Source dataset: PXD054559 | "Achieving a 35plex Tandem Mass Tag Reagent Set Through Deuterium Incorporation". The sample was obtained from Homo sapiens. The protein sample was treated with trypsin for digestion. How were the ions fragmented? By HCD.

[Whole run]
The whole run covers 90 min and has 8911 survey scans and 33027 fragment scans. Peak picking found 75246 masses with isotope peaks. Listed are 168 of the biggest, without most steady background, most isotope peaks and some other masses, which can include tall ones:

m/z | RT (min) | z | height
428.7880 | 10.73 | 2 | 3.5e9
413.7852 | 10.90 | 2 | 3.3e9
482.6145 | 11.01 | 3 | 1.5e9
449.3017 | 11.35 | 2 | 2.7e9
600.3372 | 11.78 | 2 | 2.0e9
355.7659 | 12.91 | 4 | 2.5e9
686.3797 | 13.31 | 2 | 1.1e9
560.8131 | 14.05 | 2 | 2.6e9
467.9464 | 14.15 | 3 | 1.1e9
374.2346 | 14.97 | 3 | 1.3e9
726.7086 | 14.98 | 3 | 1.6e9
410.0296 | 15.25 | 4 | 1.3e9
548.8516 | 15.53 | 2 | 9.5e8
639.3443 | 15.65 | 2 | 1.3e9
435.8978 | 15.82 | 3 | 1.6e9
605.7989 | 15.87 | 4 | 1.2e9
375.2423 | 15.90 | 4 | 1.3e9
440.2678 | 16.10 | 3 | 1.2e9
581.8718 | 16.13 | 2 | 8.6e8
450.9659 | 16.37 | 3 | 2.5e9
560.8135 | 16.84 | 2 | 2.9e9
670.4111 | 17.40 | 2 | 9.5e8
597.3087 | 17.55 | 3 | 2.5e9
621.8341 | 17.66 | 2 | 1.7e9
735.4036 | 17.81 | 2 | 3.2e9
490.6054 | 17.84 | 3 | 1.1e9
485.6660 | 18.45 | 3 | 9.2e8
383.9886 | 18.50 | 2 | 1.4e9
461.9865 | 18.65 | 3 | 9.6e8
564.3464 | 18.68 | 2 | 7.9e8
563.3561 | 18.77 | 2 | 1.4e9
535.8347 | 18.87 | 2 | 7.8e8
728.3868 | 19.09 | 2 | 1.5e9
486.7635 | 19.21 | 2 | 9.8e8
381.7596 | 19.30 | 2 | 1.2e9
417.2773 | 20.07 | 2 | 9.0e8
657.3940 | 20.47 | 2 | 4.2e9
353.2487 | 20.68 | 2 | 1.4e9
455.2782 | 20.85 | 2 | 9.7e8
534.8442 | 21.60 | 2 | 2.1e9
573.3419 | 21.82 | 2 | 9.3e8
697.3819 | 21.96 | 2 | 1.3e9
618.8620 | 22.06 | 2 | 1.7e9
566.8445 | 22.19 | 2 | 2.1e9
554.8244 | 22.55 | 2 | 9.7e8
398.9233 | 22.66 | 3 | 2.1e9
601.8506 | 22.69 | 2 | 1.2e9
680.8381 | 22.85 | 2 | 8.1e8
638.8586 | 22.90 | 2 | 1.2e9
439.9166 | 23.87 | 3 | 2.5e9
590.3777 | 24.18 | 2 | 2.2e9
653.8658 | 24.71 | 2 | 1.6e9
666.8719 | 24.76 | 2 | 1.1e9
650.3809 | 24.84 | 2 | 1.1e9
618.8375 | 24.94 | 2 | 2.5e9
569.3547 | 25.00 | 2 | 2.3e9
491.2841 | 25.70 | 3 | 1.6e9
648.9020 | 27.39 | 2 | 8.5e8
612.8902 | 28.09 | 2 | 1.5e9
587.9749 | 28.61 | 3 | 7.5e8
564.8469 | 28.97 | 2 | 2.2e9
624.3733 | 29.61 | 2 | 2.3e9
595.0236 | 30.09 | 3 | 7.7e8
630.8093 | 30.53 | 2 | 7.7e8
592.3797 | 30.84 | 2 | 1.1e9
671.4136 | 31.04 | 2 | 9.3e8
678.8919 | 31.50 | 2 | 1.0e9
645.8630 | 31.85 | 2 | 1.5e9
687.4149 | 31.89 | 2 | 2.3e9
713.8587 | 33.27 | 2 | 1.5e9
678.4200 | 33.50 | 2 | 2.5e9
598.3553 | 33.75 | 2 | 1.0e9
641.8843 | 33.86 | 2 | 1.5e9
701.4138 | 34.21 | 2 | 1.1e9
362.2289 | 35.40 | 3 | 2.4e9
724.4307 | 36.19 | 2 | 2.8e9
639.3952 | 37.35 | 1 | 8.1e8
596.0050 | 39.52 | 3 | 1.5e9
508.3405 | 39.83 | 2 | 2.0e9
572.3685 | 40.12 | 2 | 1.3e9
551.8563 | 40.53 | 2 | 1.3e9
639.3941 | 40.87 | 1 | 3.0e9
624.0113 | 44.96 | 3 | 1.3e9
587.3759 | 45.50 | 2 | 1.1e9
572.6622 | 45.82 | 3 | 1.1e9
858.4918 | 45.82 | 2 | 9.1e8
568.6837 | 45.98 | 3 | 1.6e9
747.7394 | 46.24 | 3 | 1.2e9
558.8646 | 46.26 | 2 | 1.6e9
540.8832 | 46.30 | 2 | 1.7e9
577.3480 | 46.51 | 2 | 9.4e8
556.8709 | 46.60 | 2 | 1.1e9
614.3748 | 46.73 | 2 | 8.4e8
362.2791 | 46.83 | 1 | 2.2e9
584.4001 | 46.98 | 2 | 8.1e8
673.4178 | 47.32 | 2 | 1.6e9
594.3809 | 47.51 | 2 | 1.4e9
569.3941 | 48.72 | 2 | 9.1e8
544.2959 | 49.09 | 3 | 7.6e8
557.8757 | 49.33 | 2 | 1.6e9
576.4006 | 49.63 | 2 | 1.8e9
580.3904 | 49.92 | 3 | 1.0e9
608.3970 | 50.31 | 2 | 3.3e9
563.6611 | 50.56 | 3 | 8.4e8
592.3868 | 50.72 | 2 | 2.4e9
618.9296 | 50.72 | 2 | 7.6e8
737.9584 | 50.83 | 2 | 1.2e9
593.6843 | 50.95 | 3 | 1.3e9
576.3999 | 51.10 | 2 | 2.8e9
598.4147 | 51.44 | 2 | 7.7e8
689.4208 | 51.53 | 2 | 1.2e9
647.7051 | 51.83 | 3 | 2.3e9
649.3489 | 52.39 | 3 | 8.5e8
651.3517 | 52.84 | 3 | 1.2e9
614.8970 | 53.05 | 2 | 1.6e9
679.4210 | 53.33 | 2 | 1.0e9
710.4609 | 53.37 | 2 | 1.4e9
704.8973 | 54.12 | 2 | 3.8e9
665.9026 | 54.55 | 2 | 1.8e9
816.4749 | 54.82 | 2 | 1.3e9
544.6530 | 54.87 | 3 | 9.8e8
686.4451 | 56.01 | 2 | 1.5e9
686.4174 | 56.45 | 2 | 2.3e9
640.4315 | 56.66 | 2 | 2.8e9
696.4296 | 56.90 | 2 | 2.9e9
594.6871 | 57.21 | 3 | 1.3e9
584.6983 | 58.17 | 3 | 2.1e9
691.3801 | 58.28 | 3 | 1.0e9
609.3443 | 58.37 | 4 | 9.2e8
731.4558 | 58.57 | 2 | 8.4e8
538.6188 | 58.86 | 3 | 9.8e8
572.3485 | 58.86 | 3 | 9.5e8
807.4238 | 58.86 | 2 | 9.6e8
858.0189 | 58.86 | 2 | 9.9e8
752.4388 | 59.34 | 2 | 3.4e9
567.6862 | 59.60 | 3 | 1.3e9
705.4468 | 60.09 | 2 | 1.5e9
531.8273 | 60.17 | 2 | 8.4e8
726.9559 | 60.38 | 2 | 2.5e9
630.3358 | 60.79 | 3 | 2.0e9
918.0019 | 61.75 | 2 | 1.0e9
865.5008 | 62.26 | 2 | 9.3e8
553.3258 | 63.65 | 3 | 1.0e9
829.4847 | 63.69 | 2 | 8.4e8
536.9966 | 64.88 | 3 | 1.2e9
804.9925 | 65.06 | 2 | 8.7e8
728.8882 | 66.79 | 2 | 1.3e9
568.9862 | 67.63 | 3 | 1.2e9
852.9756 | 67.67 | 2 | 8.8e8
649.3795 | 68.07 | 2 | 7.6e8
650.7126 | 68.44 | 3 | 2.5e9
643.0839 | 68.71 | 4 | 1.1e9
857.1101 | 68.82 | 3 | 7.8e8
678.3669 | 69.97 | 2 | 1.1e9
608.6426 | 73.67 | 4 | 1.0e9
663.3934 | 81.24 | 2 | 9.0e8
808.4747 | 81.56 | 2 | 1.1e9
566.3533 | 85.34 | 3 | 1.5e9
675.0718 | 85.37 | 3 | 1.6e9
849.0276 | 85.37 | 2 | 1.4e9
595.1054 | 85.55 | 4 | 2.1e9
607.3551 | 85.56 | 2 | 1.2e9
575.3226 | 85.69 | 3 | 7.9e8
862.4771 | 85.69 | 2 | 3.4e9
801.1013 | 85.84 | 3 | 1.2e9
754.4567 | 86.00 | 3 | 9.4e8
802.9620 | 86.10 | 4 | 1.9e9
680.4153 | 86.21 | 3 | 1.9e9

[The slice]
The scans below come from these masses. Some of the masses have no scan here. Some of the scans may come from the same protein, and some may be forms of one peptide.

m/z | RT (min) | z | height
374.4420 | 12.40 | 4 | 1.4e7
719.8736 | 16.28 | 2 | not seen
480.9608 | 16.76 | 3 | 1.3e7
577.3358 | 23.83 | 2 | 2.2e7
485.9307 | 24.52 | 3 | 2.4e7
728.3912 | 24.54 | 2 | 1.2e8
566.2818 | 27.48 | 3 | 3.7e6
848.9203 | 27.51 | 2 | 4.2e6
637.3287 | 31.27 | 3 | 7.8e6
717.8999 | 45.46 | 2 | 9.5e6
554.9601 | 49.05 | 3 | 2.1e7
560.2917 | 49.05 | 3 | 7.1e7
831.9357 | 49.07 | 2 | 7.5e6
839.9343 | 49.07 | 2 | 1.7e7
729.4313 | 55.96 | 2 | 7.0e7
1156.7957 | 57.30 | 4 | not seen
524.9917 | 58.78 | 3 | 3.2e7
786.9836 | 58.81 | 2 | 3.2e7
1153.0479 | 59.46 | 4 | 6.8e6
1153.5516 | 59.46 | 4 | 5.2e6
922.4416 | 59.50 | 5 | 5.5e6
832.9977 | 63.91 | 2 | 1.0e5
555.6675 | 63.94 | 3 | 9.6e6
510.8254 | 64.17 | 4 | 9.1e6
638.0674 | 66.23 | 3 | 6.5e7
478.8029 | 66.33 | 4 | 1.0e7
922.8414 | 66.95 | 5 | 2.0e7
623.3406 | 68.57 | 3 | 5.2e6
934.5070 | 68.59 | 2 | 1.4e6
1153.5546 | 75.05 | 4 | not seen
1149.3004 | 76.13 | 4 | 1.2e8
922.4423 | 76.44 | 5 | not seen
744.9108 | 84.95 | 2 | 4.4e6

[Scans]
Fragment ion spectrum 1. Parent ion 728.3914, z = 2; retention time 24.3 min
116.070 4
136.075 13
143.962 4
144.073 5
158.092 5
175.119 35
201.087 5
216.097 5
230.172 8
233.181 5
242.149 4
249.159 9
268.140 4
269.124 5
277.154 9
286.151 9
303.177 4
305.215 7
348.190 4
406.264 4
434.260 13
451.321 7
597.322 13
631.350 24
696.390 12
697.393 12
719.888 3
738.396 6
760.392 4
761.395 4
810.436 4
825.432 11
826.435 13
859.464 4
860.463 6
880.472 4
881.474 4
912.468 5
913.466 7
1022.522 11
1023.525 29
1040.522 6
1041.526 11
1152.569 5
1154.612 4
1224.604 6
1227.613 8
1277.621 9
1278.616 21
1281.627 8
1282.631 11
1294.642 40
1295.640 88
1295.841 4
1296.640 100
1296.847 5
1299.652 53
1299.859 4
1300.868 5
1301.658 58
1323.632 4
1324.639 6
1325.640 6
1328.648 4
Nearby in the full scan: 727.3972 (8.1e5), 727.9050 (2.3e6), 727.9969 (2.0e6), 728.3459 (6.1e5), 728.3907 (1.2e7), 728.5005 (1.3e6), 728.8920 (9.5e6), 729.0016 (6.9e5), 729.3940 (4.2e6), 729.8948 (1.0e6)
Candidates, best first:
1) [TMTpro]-EYVESQLQR - firm
Interpreted peaks:
175.119 y1
303.177 y2
631.350 y5
760.392 y6
859.464 y7
1022.522 y8
434.260 b1
597.322 b2
696.390 b3
825.432 b4
912.468 b5
1040.522 b6
158.092 y1-NH3
286.151 y2-NH3
406.264 a1
719.888 prec-NH3²⁺
136.075 Imm-Y
305.215 whole tag

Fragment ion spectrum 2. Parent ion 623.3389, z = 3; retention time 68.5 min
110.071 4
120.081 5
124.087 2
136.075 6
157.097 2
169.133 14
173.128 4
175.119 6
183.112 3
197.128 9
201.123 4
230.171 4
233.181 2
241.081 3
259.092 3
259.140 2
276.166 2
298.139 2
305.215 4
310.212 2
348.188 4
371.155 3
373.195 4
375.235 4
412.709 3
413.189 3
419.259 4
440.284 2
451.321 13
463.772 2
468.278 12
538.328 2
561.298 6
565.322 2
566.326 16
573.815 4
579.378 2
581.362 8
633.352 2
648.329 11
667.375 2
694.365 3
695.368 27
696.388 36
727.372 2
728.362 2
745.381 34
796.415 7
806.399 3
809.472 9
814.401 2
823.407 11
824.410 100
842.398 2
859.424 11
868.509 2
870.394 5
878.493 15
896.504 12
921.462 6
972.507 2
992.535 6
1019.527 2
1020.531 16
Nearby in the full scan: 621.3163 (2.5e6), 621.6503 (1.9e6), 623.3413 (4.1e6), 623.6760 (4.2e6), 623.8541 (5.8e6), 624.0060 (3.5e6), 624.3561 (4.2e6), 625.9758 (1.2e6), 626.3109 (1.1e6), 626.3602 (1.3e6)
Candidates, best first:
1) [TMTpro]-YLDLSLNPSGEVTR - firm
Interpreted peaks:
175.119 y1
276.166 y2
375.235 y3
561.298 y5
648.329 y6
745.381 y7
373.195 y7²⁺
859.424 y8
972.507 y9
468.278 b1
581.362 b2
696.388 b3
809.472 b4
896.504 b5
259.140 y2-NH3
727.372 y7-H2O
728.362 y7-NH3
842.398 y8-NH3
878.493 b5-H2O
440.284 a1
868.509 a5
371.155 internal PSGE
136.075 Imm-Y
305.215 whole tag

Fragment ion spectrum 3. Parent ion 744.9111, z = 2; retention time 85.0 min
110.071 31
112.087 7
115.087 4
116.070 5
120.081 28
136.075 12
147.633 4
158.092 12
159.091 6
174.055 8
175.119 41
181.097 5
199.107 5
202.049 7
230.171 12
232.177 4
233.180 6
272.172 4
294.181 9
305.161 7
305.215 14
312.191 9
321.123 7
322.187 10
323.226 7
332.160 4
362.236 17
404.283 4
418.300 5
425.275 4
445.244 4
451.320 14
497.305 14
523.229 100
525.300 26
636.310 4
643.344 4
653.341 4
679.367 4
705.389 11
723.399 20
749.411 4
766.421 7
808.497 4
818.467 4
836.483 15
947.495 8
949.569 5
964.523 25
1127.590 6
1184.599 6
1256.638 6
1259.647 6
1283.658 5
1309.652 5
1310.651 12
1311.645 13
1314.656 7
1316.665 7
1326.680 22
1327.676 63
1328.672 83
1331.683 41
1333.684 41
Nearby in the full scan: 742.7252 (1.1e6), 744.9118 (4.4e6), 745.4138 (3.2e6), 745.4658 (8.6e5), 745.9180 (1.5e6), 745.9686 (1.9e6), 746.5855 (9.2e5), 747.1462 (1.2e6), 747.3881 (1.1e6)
Candidates, best first:
1) [TMTpro]-GYPTLLW[Dioxidation]FR - good
Interpreted peaks:
175.119 y1
322.187 y2
653.341 y4
766.421 y5
964.523 y7
1127.590 y8
362.236 b1
525.300 b2
723.399 b4
836.483 b5
949.569 b6
158.092 y1-NH3
305.161 y2-NH3
523.229 y3-NH3
636.310 y4-NH3
947.495 y7-NH3
705.389 b4-H2O
818.467 b5-H2O
497.305 a2
181.097 internal PT-H2O
199.107 internal PT
294.181 internal PTL-H2O
312.191 internal PTL
332.160 internal LW[Dioxidation]
425.275 internal PTLL
445.244 internal LLW[Dioxidation]
643.344 internal PTLLW[Dioxidation]
112.087 Imm-R-NH3
120.081 Imm-F
136.075 Imm-Y
159.091 Imm-W
305.215 whole tag

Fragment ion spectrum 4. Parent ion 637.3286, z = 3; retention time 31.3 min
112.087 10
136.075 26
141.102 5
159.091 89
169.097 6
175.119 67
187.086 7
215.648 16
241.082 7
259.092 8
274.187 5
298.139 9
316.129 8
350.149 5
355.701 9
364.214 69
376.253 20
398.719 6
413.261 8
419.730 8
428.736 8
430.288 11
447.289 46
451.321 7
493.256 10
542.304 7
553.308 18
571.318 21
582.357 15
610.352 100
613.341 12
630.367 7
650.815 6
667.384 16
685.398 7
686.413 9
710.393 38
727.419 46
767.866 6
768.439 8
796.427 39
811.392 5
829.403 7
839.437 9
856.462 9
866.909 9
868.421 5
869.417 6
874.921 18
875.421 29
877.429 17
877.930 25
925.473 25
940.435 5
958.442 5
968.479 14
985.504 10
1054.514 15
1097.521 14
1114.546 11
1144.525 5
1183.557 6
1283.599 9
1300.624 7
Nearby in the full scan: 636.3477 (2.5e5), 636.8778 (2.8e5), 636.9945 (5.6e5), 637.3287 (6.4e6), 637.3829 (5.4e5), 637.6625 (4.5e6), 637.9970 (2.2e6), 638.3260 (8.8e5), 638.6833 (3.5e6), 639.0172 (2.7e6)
Candidates, best first:
1) [TMTpro]-AAYWEEEPAEVRR - firm
Interpreted peaks:
175.119 y1
430.288 y3
215.648 y3²⁺
630.367 y5
727.419 y6
364.214 y6²⁺
856.462 y7
428.736 y7²⁺
985.504 y8
493.256 y8²⁺
1114.546 y9
1300.624 y10
650.815 y10²⁺
767.866 y12²⁺
376.253 b1
447.289 b2
610.352 b3
796.427 b4
925.473 b5
1054.514 b6
1183.557 b7
413.261 y3-NH3
542.304 y4-NH3
613.341 y5-NH3
710.393 y6-NH3
355.701 y6-NH3²⁺
839.437 y7-NH3
419.730 y7-H2O²⁺
968.479 y8-NH3
1097.521 y9-NH3
1283.599 y10-NH3
582.357 a3
768.439 a4
141.102 internal PA-CO
169.097 internal PA
241.082 internal EE-H2O
259.092 internal EE
298.139 internal EPA
316.129 internal WE
350.149 internal YW
553.308 internal PAEVR
112.087 Imm-R-NH3
136.075 Imm-Y
159.091 Imm-W

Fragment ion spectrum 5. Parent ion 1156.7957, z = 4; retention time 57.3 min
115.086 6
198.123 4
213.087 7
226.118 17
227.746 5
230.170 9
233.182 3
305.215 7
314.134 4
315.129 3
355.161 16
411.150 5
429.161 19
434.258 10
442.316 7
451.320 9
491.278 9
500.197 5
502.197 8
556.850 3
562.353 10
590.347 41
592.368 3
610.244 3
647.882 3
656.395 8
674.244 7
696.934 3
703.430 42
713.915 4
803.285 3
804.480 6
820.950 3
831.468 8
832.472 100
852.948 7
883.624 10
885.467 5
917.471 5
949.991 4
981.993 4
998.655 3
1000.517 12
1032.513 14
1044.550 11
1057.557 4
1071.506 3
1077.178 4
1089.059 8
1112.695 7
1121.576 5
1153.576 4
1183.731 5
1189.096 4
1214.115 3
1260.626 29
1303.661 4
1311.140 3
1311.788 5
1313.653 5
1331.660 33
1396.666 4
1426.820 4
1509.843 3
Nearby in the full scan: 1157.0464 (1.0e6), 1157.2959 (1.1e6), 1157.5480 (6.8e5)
Candidates, best first:
1) [TMTpro]-EGVIEPDTDAPQEM[Oxidation]GDENAEITEEM[Oxidation]MDQANDK[TMTpro]K[TMTpro] - tentative
2) [TMTpro]-EGVIEPDTDAPQEM[Oxidation]GDENAEITEEMM[Oxidation]DQANDK[TMTpro]K[TMTpro] - tentative
Positional isomers that this scan does not fully resolve.
Interpreted peaks, assuming the first:
451.320 y1
883.624 y2
442.316 y2²⁺
998.655 y3
1112.695 y4
556.850 y4²⁺
1183.731 y5
592.368 y5²⁺
1311.788 y6
656.395 y6²⁺
1426.820 y7
713.915 y7²⁺
852.948 y9²⁺
917.471 y10²⁺
981.993 y11²⁺
1032.513 y12²⁺
1089.059 y13²⁺
1153.576 y14²⁺
1189.096 y15²⁺
1396.666 y19²⁺
434.258 b1
491.278 b2
590.347 b3
703.430 b4
832.472 b5
1044.550 b7
1260.626 b9
1331.660 b10
647.882 y6-NH3²⁺
820.950 y9-CH4SO²⁺
885.467 y10-CH4SO²⁺
949.991 y11-CH4SO²⁺
1000.517 y12-CH4SO²⁺
1121.576 y14-CH4SO²⁺
1313.653 b10-H2O
562.353 a3
804.480 a5
198.123 internal PQ-CO
213.087 internal PD
226.118 internal PQ
314.134 internal PDT
315.129 internal ENA
355.161 internal PQE
429.161 internal PDTD
500.197 internal PDTDA
502.197 internal PQEM[Oxidation]
674.244 internal PQEM[Oxidation]GD
305.215 whole tag

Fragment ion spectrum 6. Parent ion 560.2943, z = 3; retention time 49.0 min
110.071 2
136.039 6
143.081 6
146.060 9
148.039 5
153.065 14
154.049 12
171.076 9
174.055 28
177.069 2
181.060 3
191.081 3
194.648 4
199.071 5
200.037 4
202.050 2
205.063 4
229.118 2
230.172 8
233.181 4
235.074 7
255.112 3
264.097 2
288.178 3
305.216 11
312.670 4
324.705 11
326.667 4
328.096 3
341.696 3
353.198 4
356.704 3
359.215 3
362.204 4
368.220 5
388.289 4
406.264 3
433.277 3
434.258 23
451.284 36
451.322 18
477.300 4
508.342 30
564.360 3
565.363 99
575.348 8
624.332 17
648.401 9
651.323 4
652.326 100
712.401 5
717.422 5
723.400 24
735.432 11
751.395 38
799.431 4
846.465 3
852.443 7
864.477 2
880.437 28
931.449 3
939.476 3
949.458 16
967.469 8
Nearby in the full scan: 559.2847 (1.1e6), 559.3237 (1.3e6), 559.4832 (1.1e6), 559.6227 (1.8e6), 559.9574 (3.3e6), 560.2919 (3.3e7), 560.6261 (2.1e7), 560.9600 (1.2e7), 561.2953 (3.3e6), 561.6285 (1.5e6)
Candidates, best first:
1) [TMTpro]-EW[Dioxidation]VESM[Oxidation]GGK[TMTpro] - good
Interpreted peaks:
451.322 y1
508.342 y2
565.363 y3
712.401 y4
356.704 y4²⁺
799.431 y5
434.258 b1
652.326 b2
751.395 b3
880.437 b4
967.469 b5
648.401 y4-CH4SO
324.705 y4-CH4SO²⁺
735.432 y5-CH4SO
864.477 y6-CH4SO
949.458 b5-H2O
406.264 a1
624.332 a2
723.400 a3
852.443 a4
939.476 a5
177.069 internal M[Oxidation]G-CO
205.063 internal M[Oxidation]G
229.118 internal VE
235.074 internal SM[Oxidation]
305.216 whole tag

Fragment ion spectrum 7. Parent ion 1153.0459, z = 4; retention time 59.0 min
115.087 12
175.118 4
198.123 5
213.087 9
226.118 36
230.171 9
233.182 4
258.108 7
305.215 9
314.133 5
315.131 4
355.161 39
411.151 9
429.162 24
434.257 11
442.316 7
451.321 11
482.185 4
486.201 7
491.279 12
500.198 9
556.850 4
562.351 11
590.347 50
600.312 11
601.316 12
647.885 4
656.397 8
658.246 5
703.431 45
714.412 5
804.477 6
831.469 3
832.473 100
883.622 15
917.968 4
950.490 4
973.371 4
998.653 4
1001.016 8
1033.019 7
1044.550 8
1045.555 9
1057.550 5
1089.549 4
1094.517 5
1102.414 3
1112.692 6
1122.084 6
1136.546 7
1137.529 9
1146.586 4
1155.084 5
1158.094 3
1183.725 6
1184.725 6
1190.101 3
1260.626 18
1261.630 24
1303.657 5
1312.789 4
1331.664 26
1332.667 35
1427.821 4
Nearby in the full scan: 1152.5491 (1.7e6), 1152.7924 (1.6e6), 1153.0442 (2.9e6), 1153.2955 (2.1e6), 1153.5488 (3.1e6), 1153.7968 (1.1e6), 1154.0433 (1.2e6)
Candidates, best first:
1) [TMTpro]-EGVIEPDTDAPQEMGDENAEITEEM[Oxidation]MDQ[Deamidated]ANDK[TMTpro]K[TMTpro] - tentative
2) [TMTpro]-EGVIEPDTDAPQEMGDENAEITEEMM[Oxidation]DQ[Deamidated]ANDK[TMTpro]K[TMTpro] - tentative
Positional isomers that this scan does not fully resolve.
Interpreted peaks, assuming the first:
451.321 y1
883.622 y2
442.316 y2²⁺
998.653 y3
1112.692 y4
556.850 y4²⁺
1183.725 y5
917.968 y10²⁺
1033.019 y12²⁺
1089.549 y13²⁺
434.257 b1
491.279 b2
590.347 b3
703.431 b4
832.473 b5
1044.550 b7
1260.626 b9
1331.664 b10
647.885 y6-H2O²⁺
1057.550 y13-CH4SO²⁺
562.351 a3
804.477 a5
198.123 internal PQ-CO
213.087 internal PD
226.118 internal PQ
258.108 internal QE
314.133 internal PDT
315.131 internal ENA
355.161 internal PQE
429.162 internal PDTD
486.201 internal PQEM
500.198 internal PDTDA
658.246 internal PQEMGD
305.215 whole tag
1045.555 b7 iso1
1184.725 y5 iso1
1261.630 b9 iso1
1332.667 b10 iso1

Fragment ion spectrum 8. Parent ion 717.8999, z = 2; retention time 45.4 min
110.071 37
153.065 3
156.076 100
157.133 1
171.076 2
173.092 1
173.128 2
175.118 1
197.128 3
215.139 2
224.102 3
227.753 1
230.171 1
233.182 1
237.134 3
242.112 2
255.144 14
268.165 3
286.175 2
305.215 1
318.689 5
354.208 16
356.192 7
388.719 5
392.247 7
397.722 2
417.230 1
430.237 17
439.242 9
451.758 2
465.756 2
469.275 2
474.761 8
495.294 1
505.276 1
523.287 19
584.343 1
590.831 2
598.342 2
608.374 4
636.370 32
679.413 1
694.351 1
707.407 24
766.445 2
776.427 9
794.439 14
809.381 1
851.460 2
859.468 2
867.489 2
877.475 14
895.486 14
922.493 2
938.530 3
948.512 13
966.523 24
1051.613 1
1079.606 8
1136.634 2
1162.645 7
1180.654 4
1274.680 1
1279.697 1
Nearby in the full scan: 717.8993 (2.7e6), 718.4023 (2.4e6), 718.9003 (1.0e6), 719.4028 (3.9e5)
Candidates, best first:
1) [TMTpro]-SMIASTAITVH - firm
Interpreted peaks:
156.076 y1
255.144 y2
356.192 y3
469.275 y4
392.247 b1
523.287 b2
636.370 b3
707.407 b4
794.439 b5
895.486 b6
966.523 b7
1079.606 b8
1180.654 b9
237.134 y2-H2O
505.276 b2-H2O
776.427 b5-H2O
877.475 b6-H2O
948.512 b7-H2O
1162.645 b9-H2O
495.294 a2
608.374 a3
679.413 a4
766.445 a5
867.489 a6
938.530 a7
1051.613 a8
173.092 internal TA
197.128 internal IT-H2O
215.139 internal IT
268.165 internal TAI-H2O
286.175 internal TAI
110.071 Imm-H
305.215 whole tag

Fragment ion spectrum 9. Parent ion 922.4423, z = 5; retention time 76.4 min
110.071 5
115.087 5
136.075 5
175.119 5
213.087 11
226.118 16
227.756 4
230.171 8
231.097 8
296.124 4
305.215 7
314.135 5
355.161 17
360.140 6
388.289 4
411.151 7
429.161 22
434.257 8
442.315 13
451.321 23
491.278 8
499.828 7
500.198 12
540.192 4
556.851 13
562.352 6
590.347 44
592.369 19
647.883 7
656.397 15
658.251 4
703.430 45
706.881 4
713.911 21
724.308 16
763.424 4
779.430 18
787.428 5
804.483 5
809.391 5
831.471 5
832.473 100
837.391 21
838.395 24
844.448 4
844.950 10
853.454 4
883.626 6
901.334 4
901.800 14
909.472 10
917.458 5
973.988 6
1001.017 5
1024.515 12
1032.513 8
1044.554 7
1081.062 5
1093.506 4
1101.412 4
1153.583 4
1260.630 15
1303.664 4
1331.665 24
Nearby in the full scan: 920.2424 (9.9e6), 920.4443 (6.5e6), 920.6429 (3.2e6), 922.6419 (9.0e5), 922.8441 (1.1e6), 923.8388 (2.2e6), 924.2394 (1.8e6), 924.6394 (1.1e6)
Candidates, best first:
1) [TMTpro]-EGVIEPDTDAPQEM[Oxidation]GDENAEITEEMMDQANDK[TMTpro]K[TMTpro] - good
Interpreted peaks:
451.321 y1
883.626 y2
442.315 y2²⁺
499.828 y3²⁺
556.851 y4²⁺
592.369 y5²⁺
656.397 y6²⁺
713.911 y7²⁺
779.430 y8²⁺
844.950 y9²⁺
909.472 y10²⁺
973.988 y11²⁺
1024.515 y12²⁺
1081.062 y13²⁺
434.257 b1
491.278 b2
590.347 b3
703.430 b4
832.473 b5
1044.554 b7
1260.630 b9
1331.665 b10
647.883 y6-NH3²⁺
562.352 a3
804.483 a5
1303.664 a10
213.087 internal PD
226.118 internal PQ
231.097 internal TE
296.124 internal PDT-H2O
314.135 internal PDT
355.161 internal PQE
360.140 internal TEE
429.161 internal PDTD
500.198 internal PDTDA
305.215 whole tag

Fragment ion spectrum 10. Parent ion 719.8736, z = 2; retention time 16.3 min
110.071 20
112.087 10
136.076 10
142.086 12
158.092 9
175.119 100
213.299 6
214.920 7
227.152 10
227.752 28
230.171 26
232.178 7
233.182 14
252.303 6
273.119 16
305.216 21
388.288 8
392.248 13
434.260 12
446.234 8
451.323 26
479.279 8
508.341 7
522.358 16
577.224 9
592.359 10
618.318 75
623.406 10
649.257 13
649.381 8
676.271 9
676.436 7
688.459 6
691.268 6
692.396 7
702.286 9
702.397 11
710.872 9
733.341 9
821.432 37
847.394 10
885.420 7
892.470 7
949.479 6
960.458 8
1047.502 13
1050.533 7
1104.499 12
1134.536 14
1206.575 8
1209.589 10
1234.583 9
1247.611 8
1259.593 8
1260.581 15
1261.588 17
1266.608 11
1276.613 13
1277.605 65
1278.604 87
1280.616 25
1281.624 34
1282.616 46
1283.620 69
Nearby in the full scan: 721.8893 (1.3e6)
Candidates, best first:
1) [TMTpro]-SSLGGDATGVDR - firm
Interpreted peaks:
175.119 y1
446.234 y4
618.318 y6
733.341 y7
847.394 y9
960.458 y10
1047.502 y11
392.248 b1
479.279 b2
592.359 b3
649.381 b4
821.432 b6
892.470 b7
1050.533 b9
158.092 y1-NH3
273.119 y2-NH3
710.872 prec-H2O²⁺
112.087 Imm-R-NH3
305.216 whole tag

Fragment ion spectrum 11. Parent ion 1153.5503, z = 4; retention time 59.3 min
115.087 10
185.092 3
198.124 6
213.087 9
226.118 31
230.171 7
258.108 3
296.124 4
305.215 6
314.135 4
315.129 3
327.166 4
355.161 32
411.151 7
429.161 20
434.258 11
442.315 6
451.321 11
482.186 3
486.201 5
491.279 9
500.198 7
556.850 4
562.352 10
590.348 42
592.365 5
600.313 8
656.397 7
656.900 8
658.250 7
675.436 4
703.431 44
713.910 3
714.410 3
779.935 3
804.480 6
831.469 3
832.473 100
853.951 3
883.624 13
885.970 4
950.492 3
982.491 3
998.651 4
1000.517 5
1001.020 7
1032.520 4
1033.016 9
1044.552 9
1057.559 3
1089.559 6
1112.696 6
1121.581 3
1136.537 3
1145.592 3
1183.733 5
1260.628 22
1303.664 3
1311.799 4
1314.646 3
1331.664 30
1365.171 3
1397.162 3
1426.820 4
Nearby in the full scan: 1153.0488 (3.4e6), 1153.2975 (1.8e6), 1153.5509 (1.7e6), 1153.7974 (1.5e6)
Candidates, best first:
1) [TMTpro]-EGVIEPDTDAPQEMGDENAEITEEM[Oxidation]MDQANDK[TMTpro]K[TMTpro] with an M+3 precursor - tentative
2) [TMTpro]-EGVIEPDTDAPQEMGDENAEITEEMM[Oxidation]DQANDK[TMTpro]K[TMTpro] with an M+3 precursor - speculative
3) [TMTpro]-EGVIEPDTDAPQEMGDEN[Deamidated]AEITEEM[Oxidation]MDQANDK[TMTpro]K[TMTpro] with an M+2 precursor - speculative
4) [TMTpro]-EGVIEPDTDAPQEM[Oxidation]GDENAEITEEMMDQANDK[TMTpro]K[TMTpro] with an M+3 precursor - speculative
Interpreted peaks, assuming the first:
451.321 y1
883.624 y2
442.315 y2²⁺
998.651 y3
1112.696 y4
556.850 y4²⁺
1183.733 y5
592.365 y5²⁺
1311.799 y6
656.397 y6²⁺
1426.820 y7
713.910 y7²⁺
1032.520 y12²⁺
434.258 b1
491.279 b2
590.348 b3
703.431 b4
832.473 b5
1044.552 b7
1145.592 b8
1260.628 b9
1331.664 b10
1000.517 y12-CH4SO²⁺
562.352 a3
675.436 a4
804.480 a5
1303.664 a10
185.092 internal PD-CO
198.124 internal PQ-CO
213.087 internal PD
226.118 internal PQ
258.108 internal QE
296.124 internal PDT-H2O
314.135 internal PDT
315.129 internal ENA
355.161 internal PQE
429.161 internal PDTD
486.201 internal PQEM
500.198 internal PDTDA
658.250 internal PQEMGD
305.215 whole tag
656.900 y6²⁺ iso1
714.410 y7²⁺ iso1
1001.020 y12-CH4SO²⁺ iso1
1033.016 y12²⁺ iso1

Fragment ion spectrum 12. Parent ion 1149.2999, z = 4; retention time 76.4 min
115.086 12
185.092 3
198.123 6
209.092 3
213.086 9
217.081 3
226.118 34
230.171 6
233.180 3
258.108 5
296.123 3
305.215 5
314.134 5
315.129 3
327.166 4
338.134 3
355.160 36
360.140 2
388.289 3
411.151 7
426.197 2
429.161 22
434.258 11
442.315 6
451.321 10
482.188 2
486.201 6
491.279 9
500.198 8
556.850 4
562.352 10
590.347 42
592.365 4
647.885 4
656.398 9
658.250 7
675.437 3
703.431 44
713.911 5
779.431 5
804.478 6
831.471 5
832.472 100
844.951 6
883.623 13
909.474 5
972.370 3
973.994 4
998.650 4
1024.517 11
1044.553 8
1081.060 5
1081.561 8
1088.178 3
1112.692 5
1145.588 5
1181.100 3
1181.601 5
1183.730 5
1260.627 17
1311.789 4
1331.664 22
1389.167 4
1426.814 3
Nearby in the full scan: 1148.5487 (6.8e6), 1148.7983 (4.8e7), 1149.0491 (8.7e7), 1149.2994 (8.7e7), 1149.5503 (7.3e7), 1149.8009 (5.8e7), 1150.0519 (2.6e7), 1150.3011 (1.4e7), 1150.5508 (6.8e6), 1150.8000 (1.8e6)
Candidates, best first:
1) [TMTpro]-EGVIEPDTDAPQEMGDENAEITEEMMDQANDK[TMTpro]K[TMTpro] with an M+2 precursor - tentative
2) [TMTpro]-EGVIEPDTDAPQEMGDEN[Deamidated]AEITEEMMDQANDK[TMTpro]K[TMTpro] with an M+1 precursor - tentative
A deamidated peptide is hard to tell from a heavier isotope of the unmodified one.
Interpreted peaks, assuming the first:
451.321 y1
883.623 y2
442.315 y2²⁺
998.650 y3
1112.692 y4
556.850 y4²⁺
1183.730 y5
592.365 y5²⁺
1311.789 y6
656.398 y6²⁺
1426.814 y7
713.911 y7²⁺
779.431 y8²⁺
844.951 y9²⁺
909.474 y10²⁺
973.994 y11²⁺
1024.517 y12²⁺
1081.060 y13²⁺
1181.100 y15²⁺
434.258 b1
491.279 b2
590.347 b3
703.431 b4
832.472 b5
1044.553 b7
1260.627 b9
1331.664 b10
647.885 y6-NH3²⁺
562.352 a3
675.437 a4
804.478 a5
185.092 internal PD-CO
198.123 internal PQ-CO
213.086 internal PD
217.081 internal DT
226.118 internal PQ
258.108 internal QE
296.123 internal PDT-H2O
314.134 internal PDT
315.129 internal ENA
355.160 internal PQE
360.140 internal TEE
426.197 internal APQE
429.161 internal PDTD
486.201 internal PQEM
500.198 internal PDTDA
658.250 internal PQEMGD
305.215 whole tag
1081.561 y13²⁺ iso1
1181.601 y15²⁺ iso1

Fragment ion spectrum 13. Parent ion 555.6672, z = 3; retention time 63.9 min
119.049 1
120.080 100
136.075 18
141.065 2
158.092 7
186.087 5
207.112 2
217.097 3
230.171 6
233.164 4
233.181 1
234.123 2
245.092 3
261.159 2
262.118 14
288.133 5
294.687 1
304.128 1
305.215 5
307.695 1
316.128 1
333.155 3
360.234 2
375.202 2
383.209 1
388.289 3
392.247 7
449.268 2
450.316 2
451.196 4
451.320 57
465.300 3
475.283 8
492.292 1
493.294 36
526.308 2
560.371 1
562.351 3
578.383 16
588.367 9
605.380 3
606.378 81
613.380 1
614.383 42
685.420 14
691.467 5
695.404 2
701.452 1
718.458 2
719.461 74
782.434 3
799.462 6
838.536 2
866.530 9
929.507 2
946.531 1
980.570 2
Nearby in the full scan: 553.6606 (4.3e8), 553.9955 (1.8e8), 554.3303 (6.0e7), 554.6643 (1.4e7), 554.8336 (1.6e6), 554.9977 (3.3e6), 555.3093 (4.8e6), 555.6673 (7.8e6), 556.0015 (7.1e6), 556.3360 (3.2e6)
Candidates, best first:
1) [TMTpro]-STILFNAYK[TMTpro] - firm
Interpreted peaks:
451.320 y1
614.383 y2
307.695 y2²⁺
685.420 y3
799.462 y4
946.531 y5
392.247 b1
493.294 b2
606.378 b3
719.461 b4
866.530 b5
980.570 b6
782.434 y4-NH3
929.507 y5-NH3
475.283 b2-H2O
588.367 b3-H2O
701.452 b4-H2O
465.300 a2
578.383 a3
691.467 a4
838.536 a5
158.092 internal NA-CO
186.087 internal NA
233.164 internal LF-CO
234.123 internal FN-CO
261.159 internal LF
262.118 internal FN
333.155 internal FNA
375.202 internal LFN
120.080 Imm-F
136.075 Imm-Y
305.215 whole tag

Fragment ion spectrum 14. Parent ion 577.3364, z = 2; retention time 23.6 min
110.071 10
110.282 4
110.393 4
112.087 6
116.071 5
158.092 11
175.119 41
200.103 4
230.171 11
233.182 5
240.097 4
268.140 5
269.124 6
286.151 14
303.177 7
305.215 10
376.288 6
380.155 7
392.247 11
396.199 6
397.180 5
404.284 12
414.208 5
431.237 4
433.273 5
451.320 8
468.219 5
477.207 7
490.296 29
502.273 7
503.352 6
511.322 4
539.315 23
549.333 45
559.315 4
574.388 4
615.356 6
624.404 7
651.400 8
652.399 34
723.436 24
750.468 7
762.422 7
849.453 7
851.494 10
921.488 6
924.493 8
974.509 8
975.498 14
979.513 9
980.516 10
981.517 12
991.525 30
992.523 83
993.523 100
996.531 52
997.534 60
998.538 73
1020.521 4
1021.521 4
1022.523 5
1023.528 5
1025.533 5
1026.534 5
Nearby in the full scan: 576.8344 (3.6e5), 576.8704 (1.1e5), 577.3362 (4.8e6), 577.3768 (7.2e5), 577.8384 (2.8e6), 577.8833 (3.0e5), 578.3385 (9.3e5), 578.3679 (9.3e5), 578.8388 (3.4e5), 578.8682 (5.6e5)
Candidates, best first:
1) [TMTpro]-SFLAQQR - firm
Interpreted peaks:
175.119 y1
303.177 y2
431.237 y3
502.273 y4
615.356 y5
762.422 y6
392.247 b1
539.315 b2
652.399 b3
723.436 b4
851.494 b5
158.092 y1-NH3
286.151 y2-NH3
414.208 y3-NH3
511.322 a2
624.404 a3
112.087 Imm-R-NH3
305.215 whole tag

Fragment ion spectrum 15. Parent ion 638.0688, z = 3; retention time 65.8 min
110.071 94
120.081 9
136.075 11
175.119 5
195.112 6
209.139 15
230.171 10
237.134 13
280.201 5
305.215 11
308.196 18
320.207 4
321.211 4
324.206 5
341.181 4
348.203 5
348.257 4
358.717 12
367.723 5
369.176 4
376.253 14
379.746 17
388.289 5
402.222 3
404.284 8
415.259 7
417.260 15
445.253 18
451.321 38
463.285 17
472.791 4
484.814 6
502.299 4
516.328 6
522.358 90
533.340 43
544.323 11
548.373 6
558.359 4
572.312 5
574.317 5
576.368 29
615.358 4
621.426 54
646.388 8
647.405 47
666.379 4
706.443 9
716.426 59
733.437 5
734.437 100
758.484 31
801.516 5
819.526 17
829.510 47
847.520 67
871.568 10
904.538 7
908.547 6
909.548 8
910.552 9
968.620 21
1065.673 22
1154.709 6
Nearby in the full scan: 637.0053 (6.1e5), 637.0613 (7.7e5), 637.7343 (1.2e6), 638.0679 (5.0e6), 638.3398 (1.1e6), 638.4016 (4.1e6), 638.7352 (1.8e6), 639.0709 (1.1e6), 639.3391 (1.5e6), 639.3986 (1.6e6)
Candidates, best first:
1) [TMTpro]-ASLASLPPLHVAK[TMTpro] - firm
Interpreted peaks:
451.321 y1
522.358 y2
621.426 y3
758.484 y4
379.746 y4²⁺
871.568 y5
968.620 y6
484.814 y6²⁺
1065.673 y7
533.340 y7²⁺
376.253 b1
463.285 b2
576.368 b3
647.405 b4
734.437 b5
847.520 b6
1154.709 b9
646.388 b10²⁺
558.359 b3-H2O
716.426 b5-H2O
829.510 b6-H2O
348.257 a1
548.373 a3
706.443 a5
819.526 a6
195.112 internal PP
209.139 internal HV-CO
237.134 internal HV
308.196 internal LPP
348.203 internal PLH
445.253 internal PPLH
544.323 internal PPLHV
615.358 internal PPLHVA
110.071 Imm-H
305.215 whole tag

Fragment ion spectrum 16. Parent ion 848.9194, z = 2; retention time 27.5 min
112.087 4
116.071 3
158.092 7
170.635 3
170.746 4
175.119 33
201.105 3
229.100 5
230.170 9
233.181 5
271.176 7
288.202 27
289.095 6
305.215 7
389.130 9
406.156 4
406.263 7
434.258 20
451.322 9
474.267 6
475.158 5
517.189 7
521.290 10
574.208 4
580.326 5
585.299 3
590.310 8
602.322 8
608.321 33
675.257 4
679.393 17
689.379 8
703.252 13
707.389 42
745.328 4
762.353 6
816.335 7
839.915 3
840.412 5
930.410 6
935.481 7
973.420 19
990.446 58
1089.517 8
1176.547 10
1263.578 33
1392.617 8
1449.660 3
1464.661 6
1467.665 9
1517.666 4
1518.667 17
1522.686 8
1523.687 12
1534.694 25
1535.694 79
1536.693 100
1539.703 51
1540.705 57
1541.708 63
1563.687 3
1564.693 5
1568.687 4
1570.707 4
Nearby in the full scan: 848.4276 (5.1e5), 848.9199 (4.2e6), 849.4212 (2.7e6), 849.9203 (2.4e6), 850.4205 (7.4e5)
Candidates, best first:
1) [TMTpro]-ESSVPMC[Carbamidomethyl]QGELR - firm
Interpreted peaks:
175.119 y1
288.202 y2
474.267 y4
602.322 y5
762.353 y6
990.446 y8
1089.517 y9
1176.547 y10
1263.578 y11
434.258 b1
521.290 b2
608.321 b3
707.389 b4
935.481 b6
158.092 y1-NH3
271.176 y2-NH3
585.299 y5-NH3
745.328 y6-NH3
973.420 y8-NH3
590.310 b3-H2O
689.379 b4-H2O
1392.617 b10-NH3
406.263 a1
580.326 a3
679.393 a4
839.915 prec-H2O²⁺
840.412 prec-NH3²⁺
389.130 internal PMC[Carbamidomethyl]
475.158 internal C[Carbamidomethyl]QGE
517.189 internal PMC[Carbamidomethyl]Q
574.208 internal PMC[Carbamidomethyl]QG
703.252 internal PMC[Carbamidomethyl]QGE
112.087 Imm-R-NH3
305.215 whole tag

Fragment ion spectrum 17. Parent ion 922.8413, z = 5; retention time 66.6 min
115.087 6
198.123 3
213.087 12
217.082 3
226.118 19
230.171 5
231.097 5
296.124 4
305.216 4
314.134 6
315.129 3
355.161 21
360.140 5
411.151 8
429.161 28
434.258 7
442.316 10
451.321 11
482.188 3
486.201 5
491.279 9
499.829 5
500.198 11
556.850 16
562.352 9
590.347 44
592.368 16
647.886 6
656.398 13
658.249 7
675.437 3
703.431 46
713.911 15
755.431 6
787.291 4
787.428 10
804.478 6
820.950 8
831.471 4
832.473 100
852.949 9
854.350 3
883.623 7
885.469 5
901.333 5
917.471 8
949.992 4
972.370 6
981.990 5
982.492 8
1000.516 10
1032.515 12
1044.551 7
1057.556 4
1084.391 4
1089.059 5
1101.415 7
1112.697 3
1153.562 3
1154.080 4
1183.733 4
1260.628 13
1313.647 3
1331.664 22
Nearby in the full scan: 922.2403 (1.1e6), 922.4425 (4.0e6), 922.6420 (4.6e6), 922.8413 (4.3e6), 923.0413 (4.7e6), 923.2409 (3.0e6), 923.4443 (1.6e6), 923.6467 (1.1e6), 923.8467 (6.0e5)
Candidates, best first:
1) [TMTpro]-EGVIEPDTDAPQEMGDENAEITEEMM[Oxidation]DQANDK[TMTpro]K[TMTpro] with an M+2 precursor - fair
2) [TMTpro]-EGVIEPDTDAPQEMGDENAEITEEM[Oxidation]MDQANDK[TMTpro]K[TMTpro] with an M+2 precursor - speculative
3) [TMTpro]-EGVIEPDTDAPQEMGDEN[Deamidated]AEITEEMM[Oxidation]DQANDK[TMTpro]K[TMTpro] with an M+1 precursor - speculative
Interpreted peaks, assuming the first:
451.321 y1
883.623 y2
442.316 y2²⁺
499.829 y3²⁺
1112.697 y4
556.850 y4²⁺
1183.733 y5
592.368 y5²⁺
656.398 y6²⁺
713.911 y7²⁺
787.428 y8²⁺
852.949 y9²⁺
917.471 y10²⁺
981.990 y11²⁺
1032.515 y12²⁺
1089.059 y13²⁺
434.258 b1
491.279 b2
590.347 b3
703.431 b4
832.473 b5
1044.551 b7
1260.628 b9
1331.664 b10
647.886 y6-NH3²⁺
755.431 y8-CH4SO²⁺
820.950 y9-CH4SO²⁺
885.469 y10-CH4SO²⁺
949.992 y11-CH4SO²⁺
1000.516 y12-CH4SO²⁺
1313.647 b10-H2O
562.352 a3
675.437 a4
804.478 a5
198.123 internal PQ-CO
213.087 internal PD
217.082 internal DT
226.118 internal PQ
231.097 internal TE
296.124 internal PDT-H2O
314.134 internal PDT
315.129 internal ENA
355.161 internal PQE
360.140 internal TEE
429.161 internal PDTD
486.201 internal PQEM
500.198 internal PDTDA
658.249 internal PQEMGD
305.216 whole tag
982.492 y11²⁺ iso1

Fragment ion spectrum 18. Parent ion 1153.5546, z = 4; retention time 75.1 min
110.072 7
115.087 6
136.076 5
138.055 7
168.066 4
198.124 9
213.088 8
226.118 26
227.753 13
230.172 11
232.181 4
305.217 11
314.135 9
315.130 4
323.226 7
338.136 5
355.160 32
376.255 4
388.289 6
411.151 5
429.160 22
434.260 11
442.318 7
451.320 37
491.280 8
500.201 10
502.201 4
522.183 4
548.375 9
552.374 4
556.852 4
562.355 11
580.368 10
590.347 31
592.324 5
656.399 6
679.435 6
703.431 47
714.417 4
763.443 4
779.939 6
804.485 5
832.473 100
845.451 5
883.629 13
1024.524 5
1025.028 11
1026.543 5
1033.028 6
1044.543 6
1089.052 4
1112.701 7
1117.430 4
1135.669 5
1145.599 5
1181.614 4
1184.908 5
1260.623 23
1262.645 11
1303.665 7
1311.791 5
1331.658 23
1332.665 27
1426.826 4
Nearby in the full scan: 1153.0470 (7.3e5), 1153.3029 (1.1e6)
Candidates, best first:
1) [TMTpro]-EGVIEPDTDAPQEM[Oxidation]GDENAEITEEMMDQANDK[TMTpro]K[TMTpro] with an M+3 precursor - tentative
2) [TMTpro]-EGVIEPDTDAPQEMGDENAEITEEM[Oxidation]MDQANDK[TMTpro]K[TMTpro] with an M+3 precursor - speculative
3) [TMTpro]-EGVIEPDTDAPQEMGDENAEITEEMM[Oxidation]DQANDK[TMTpro]K[TMTpro] with an M+3 precursor - speculative
Positional isomers that this scan does not fully resolve.
Interpreted peaks, assuming the first:
451.320 y1
883.629 y2
442.318 y2²⁺
1112.701 y4
556.852 y4²⁺
1311.791 y6
656.399 y6²⁺
1426.826 y7
1024.524 y12²⁺
434.260 b1
491.280 b2
590.347 b3
703.431 b4
832.473 b5
1044.543 b7
1145.599 b8
1260.623 b9
1331.658 b10
1026.543 b7-H2O
562.355 a3
804.485 a5
198.124 internal PQ-CO
213.088 internal PD
226.118 internal PQ
314.135 internal PDT
315.130 internal ENA
355.160 internal PQE
429.160 internal PDTD
500.201 internal PDTDA
502.201 internal PQEM[Oxidation]
305.217 whole tag
1025.028 y12²⁺ iso1
1332.665 b10 iso1

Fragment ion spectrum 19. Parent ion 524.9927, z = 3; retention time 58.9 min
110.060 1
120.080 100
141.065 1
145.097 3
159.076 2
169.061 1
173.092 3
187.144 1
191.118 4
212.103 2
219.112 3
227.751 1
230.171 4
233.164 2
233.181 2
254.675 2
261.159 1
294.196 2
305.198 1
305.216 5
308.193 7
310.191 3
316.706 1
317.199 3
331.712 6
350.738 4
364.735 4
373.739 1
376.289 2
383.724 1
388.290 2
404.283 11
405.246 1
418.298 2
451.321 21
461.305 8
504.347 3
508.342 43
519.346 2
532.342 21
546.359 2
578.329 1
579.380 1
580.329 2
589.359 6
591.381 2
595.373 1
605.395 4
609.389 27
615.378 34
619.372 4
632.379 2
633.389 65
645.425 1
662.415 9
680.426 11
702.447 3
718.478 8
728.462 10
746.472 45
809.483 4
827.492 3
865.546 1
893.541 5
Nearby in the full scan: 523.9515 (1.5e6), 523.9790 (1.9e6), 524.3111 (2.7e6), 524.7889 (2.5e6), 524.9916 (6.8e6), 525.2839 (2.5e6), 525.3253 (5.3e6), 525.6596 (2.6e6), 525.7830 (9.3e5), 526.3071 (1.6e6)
Candidates, best first:
1) [TMTpro]-VGATLFATGK[TMTpro] - firm
Interpreted peaks:
451.321 y1
508.342 y2
254.675 y2²⁺
609.389 y3
305.198 y3²⁺
680.426 y4
827.492 y5
404.283 b1
461.305 b2
532.342 b3
633.389 b4
746.472 b5
893.541 b6
591.381 y3-H2O
662.415 y4-H2O
331.712 y4-H2O²⁺
809.483 y5-H2O
405.246 y5-H2O²⁺
615.378 b4-H2O
728.462 b5-H2O
376.289 a1
504.347 a3
605.395 a4
718.478 a5
865.546 a6
141.065 internal TG-H2O
145.097 internal AT-CO
159.076 internal TG
173.092 internal AT
191.118 internal FA-CO
219.112 internal FA
233.164 internal LF-CO
261.159 internal LF
120.080 Imm-F
305.216 whole tag

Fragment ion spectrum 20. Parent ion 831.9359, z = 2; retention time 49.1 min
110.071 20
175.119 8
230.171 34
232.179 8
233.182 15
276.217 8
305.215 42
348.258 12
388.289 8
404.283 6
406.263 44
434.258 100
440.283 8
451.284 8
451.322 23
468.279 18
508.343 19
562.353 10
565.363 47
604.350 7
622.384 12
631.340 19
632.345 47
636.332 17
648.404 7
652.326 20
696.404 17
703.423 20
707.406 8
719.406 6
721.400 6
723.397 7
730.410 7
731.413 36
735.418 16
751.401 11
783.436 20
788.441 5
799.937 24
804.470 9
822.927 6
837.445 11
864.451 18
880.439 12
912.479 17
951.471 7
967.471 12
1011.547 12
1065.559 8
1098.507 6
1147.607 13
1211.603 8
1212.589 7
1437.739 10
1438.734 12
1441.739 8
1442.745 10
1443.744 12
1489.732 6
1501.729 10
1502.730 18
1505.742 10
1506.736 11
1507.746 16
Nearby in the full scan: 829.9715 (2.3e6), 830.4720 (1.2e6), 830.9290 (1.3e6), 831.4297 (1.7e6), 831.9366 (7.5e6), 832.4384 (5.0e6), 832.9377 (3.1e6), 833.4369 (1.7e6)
Against scan 6, this peptide measures about 16.00 Da lighter. Recurring here: that scan's b1, b2, b3, b4, b5, y1, y2 and y3. Moved by the same mass: that scan's y4 to 696.404, y5 to 783.436.
Candidates, best first:
1) [TMTpro]-EW[Dioxidation]VESMGGK[TMTpro] - good
Interpreted peaks:
451.322 y1
508.343 y2
565.363 y3
696.404 y4
783.436 y5
912.479 y6
1011.547 y7
434.258 b1
652.326 b2
751.401 b3
880.439 b4
967.471 b5
1098.507 b6
1211.603 y8-H2O
1212.589 y8-NH3
406.263 a1
723.397 a3
822.927 prec-H2O²⁺
305.215 whole tag

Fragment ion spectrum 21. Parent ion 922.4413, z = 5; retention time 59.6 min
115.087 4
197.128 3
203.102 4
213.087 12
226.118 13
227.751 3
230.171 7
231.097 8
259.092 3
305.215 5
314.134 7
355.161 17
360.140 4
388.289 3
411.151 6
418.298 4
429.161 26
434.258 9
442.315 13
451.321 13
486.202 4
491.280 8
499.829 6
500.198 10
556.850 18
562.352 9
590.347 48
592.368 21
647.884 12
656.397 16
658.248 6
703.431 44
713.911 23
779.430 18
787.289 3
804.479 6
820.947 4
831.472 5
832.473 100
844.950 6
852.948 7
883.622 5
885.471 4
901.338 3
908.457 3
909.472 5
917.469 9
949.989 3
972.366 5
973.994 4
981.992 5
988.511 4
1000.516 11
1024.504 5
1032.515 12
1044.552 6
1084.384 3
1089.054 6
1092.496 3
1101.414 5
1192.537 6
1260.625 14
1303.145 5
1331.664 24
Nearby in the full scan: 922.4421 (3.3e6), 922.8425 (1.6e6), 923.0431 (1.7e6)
The same precursor as scan 9, but 17 min earlier. A modification may sit on another residue here, which would move the fragments between the two sites. Recurring here: that scan's y2, y2²⁺, y3²⁺, y4²⁺, y5²⁺, y6²⁺, y7²⁺ and y8²⁺.
Candidates, best first:
1) [TMTpro]-EGVIEPDTDAPQEMGDENAEITEEM[Oxidation]MDQANDK[TMTpro]K[TMTpro] - fair
2) [TMTpro]-EGVIEPDTDAPQEMGDENAEITEEMM[Oxidation]DQANDK[TMTpro]K[TMTpro] - speculative
Positional isomers that this scan does not fully resolve.
Interpreted peaks, assuming the first:
451.321 y1
883.622 y2
442.315 y2²⁺
499.829 y3²⁺
556.850 y4²⁺
592.368 y5²⁺
656.397 y6²⁺
713.911 y7²⁺
779.430 y8²⁺
852.948 y9²⁺
917.469 y10²⁺
981.992 y11²⁺
1032.515 y12²⁺
1089.054 y13²⁺
434.258 b1
491.280 b2
590.347 b3
703.431 b4
832.473 b5
1044.552 b7
1260.625 b9
1331.664 b10
647.884 y6-NH3²⁺
820.947 y9-CH4SO²⁺
885.471 y10-CH4SO²⁺
908.457 y10-H2O²⁺
949.989 y11-CH4SO²⁺
1000.516 y12-CH4SO²⁺
562.352 a3
804.479 a5
203.102 internal TE-CO
213.087 internal PD
226.118 internal PQ
231.097 internal TE
259.092 internal EE
314.134 internal PDT
355.161 internal PQE
360.140 internal TEE
429.161 internal PDTD
486.202 internal PQEM
500.198 internal PDTDA
658.248 internal PQEMGD
305.215 whole tag

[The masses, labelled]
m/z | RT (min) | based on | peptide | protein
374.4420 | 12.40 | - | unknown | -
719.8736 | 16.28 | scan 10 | [TMTpro]-SSLGGDATGVDR | SEC23IP
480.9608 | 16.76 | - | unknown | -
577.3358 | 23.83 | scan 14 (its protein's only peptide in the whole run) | [TMTpro]-SFLAQQR | HOOK1 (or a close relative) (rests on one peptide)
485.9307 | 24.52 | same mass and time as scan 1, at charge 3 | [TMTpro]-EYVESQLQR | TXNDC5
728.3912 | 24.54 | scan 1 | [TMTpro]-EYVESQLQR | TXNDC5
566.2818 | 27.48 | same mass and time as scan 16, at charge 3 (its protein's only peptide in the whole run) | [TMTpro]-ESSVPMC[Carbamidomethyl]QGELR | OGFOD1 (rests on one peptide)
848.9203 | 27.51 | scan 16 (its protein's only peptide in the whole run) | [TMTpro]-ESSVPMC[Carbamidomethyl]QGELR | OGFOD1 (rests on one peptide)
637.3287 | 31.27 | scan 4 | [TMTpro]-AAYWEEEPAEVRR | SEC23IP
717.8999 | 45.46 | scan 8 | [TMTpro]-SMIASTAITVH | ALCAM
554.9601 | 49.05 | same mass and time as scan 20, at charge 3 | [TMTpro]-EW[Dioxidation]VESMGGK[TMTpro] | ST13 (or a close relative)
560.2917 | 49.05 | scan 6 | [TMTpro]-EW[Dioxidation]VESM[Oxidation]GGK[TMTpro] | ST13 (or a close relative)
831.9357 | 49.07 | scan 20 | [TMTpro]-EW[Dioxidation]VESMGGK[TMTpro] | ST13 (or a close relative)
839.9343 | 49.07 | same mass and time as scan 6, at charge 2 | [TMTpro]-EW[Dioxidation]VESM[Oxidation]GGK[TMTpro] | ST13 (or a close relative)
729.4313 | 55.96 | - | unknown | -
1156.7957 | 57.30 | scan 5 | [TMTpro]-EGVIEPDTDAPQEM[Oxidation]GDENAEITEEM[Oxidation]MDQANDK[TMTpro]K[TMTpro] (site uncertain) | ST13
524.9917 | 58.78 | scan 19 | [TMTpro]-VGATLFATGK[TMTpro] | DCTN1
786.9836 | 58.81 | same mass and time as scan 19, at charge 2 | [TMTpro]-VGATLFATGK[TMTpro] | DCTN1
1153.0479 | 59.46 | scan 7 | [TMTpro]-EGVIEPDTDAPQEMGDENAEITEEM[Oxidation]MDQ[Deamidated]ANDK[TMTpro]K[TMTpro] (site uncertain) | ST13
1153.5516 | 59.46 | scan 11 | [TMTpro]-EGVIEPDTDAPQEMGDENAEITEEM[Oxidation]MDQANDK[TMTpro]K[TMTpro] with an M+3 precursor (modification uncertain) | ST13
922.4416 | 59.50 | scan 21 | [TMTpro]-EGVIEPDTDAPQEMGDENAEITEEM[Oxidation]MDQANDK[TMTpro]K[TMTpro] (site uncertain) | ST13
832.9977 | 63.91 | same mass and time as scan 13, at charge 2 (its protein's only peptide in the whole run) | [TMTpro]-STILFNAYK[TMTpro] | IFT52 (rests on one peptide)
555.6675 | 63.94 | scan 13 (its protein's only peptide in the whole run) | [TMTpro]-STILFNAYK[TMTpro] | IFT52 (rests on one peptide)
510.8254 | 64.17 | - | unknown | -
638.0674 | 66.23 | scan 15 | [TMTpro]-ASLASLPPLHVAK[TMTpro] | DCTN1
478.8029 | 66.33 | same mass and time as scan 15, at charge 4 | [TMTpro]-ASLASLPPLHVAK[TMTpro] | DCTN1
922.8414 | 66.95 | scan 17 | [TMTpro]-EGVIEPDTDAPQEMGDENAEITEEMM[Oxidation]DQANDK[TMTpro]K[TMTpro] with an M+2 precursor (modification uncertain) | ST13
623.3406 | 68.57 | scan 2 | [TMTpro]-YLDLSLNPSGEVTR | ALCAM
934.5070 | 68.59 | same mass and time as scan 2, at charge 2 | [TMTpro]-YLDLSLNPSGEVTR | ALCAM
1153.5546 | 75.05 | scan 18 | [TMTpro]-EGVIEPDTDAPQEM[Oxidation]GDENAEITEEMMDQANDK[TMTpro]K[TMTpro] with an M+3 precursor (site uncertain) | ST13
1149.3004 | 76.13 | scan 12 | [TMTpro]-EGVIEPDTDAPQEMGDENAEITEEMMDQANDK[TMTpro]K[TMTpro] with an M+2 precursor (uncertain) | ST13
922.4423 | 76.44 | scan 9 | [TMTpro]-EGVIEPDTDAPQEM[Oxidation]GDENAEITEEMMDQANDK[TMTpro]K[TMTpro] | ST13
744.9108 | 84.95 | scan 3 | [TMTpro]-GYPTLLW[Dioxidation]FR | TXNDC5

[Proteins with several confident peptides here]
- Scans 1 and 3: 2 peptides of Thioredoxin domain-containing protein 5 (TXNDC5, Q8NBS9). These scans cover residues 261-269 and 288-296 of its 432 residues.
- Scans 2 and 8: 2 peptides of CD166 antigen (ALCAM, Q13740). These scans cover residues 320-344 of its 583 residues.
- Scans 4 and 10: 2 peptides of SEC23-interacting protein (SEC23IP, Q9Y6Y8). These scans cover residues 330-342 and 504-515 of its 1000 residues.
- Scans 5, 6, 7, 9, 11, 12, 17, 18, 20 and 21: 2 peptides of Hsc70-interacting protein (ST13, P50502). These scans cover residues 33-41 and 86-118 of its 369 residues. 1 of the peptides could also come from a close relative.
- Scans 15 and 19: 2 peptides of Dynactin subunit 1 (DCTN1, Q14203). These scans cover residues 47-56 and 1121-1133 of its 1278 residues.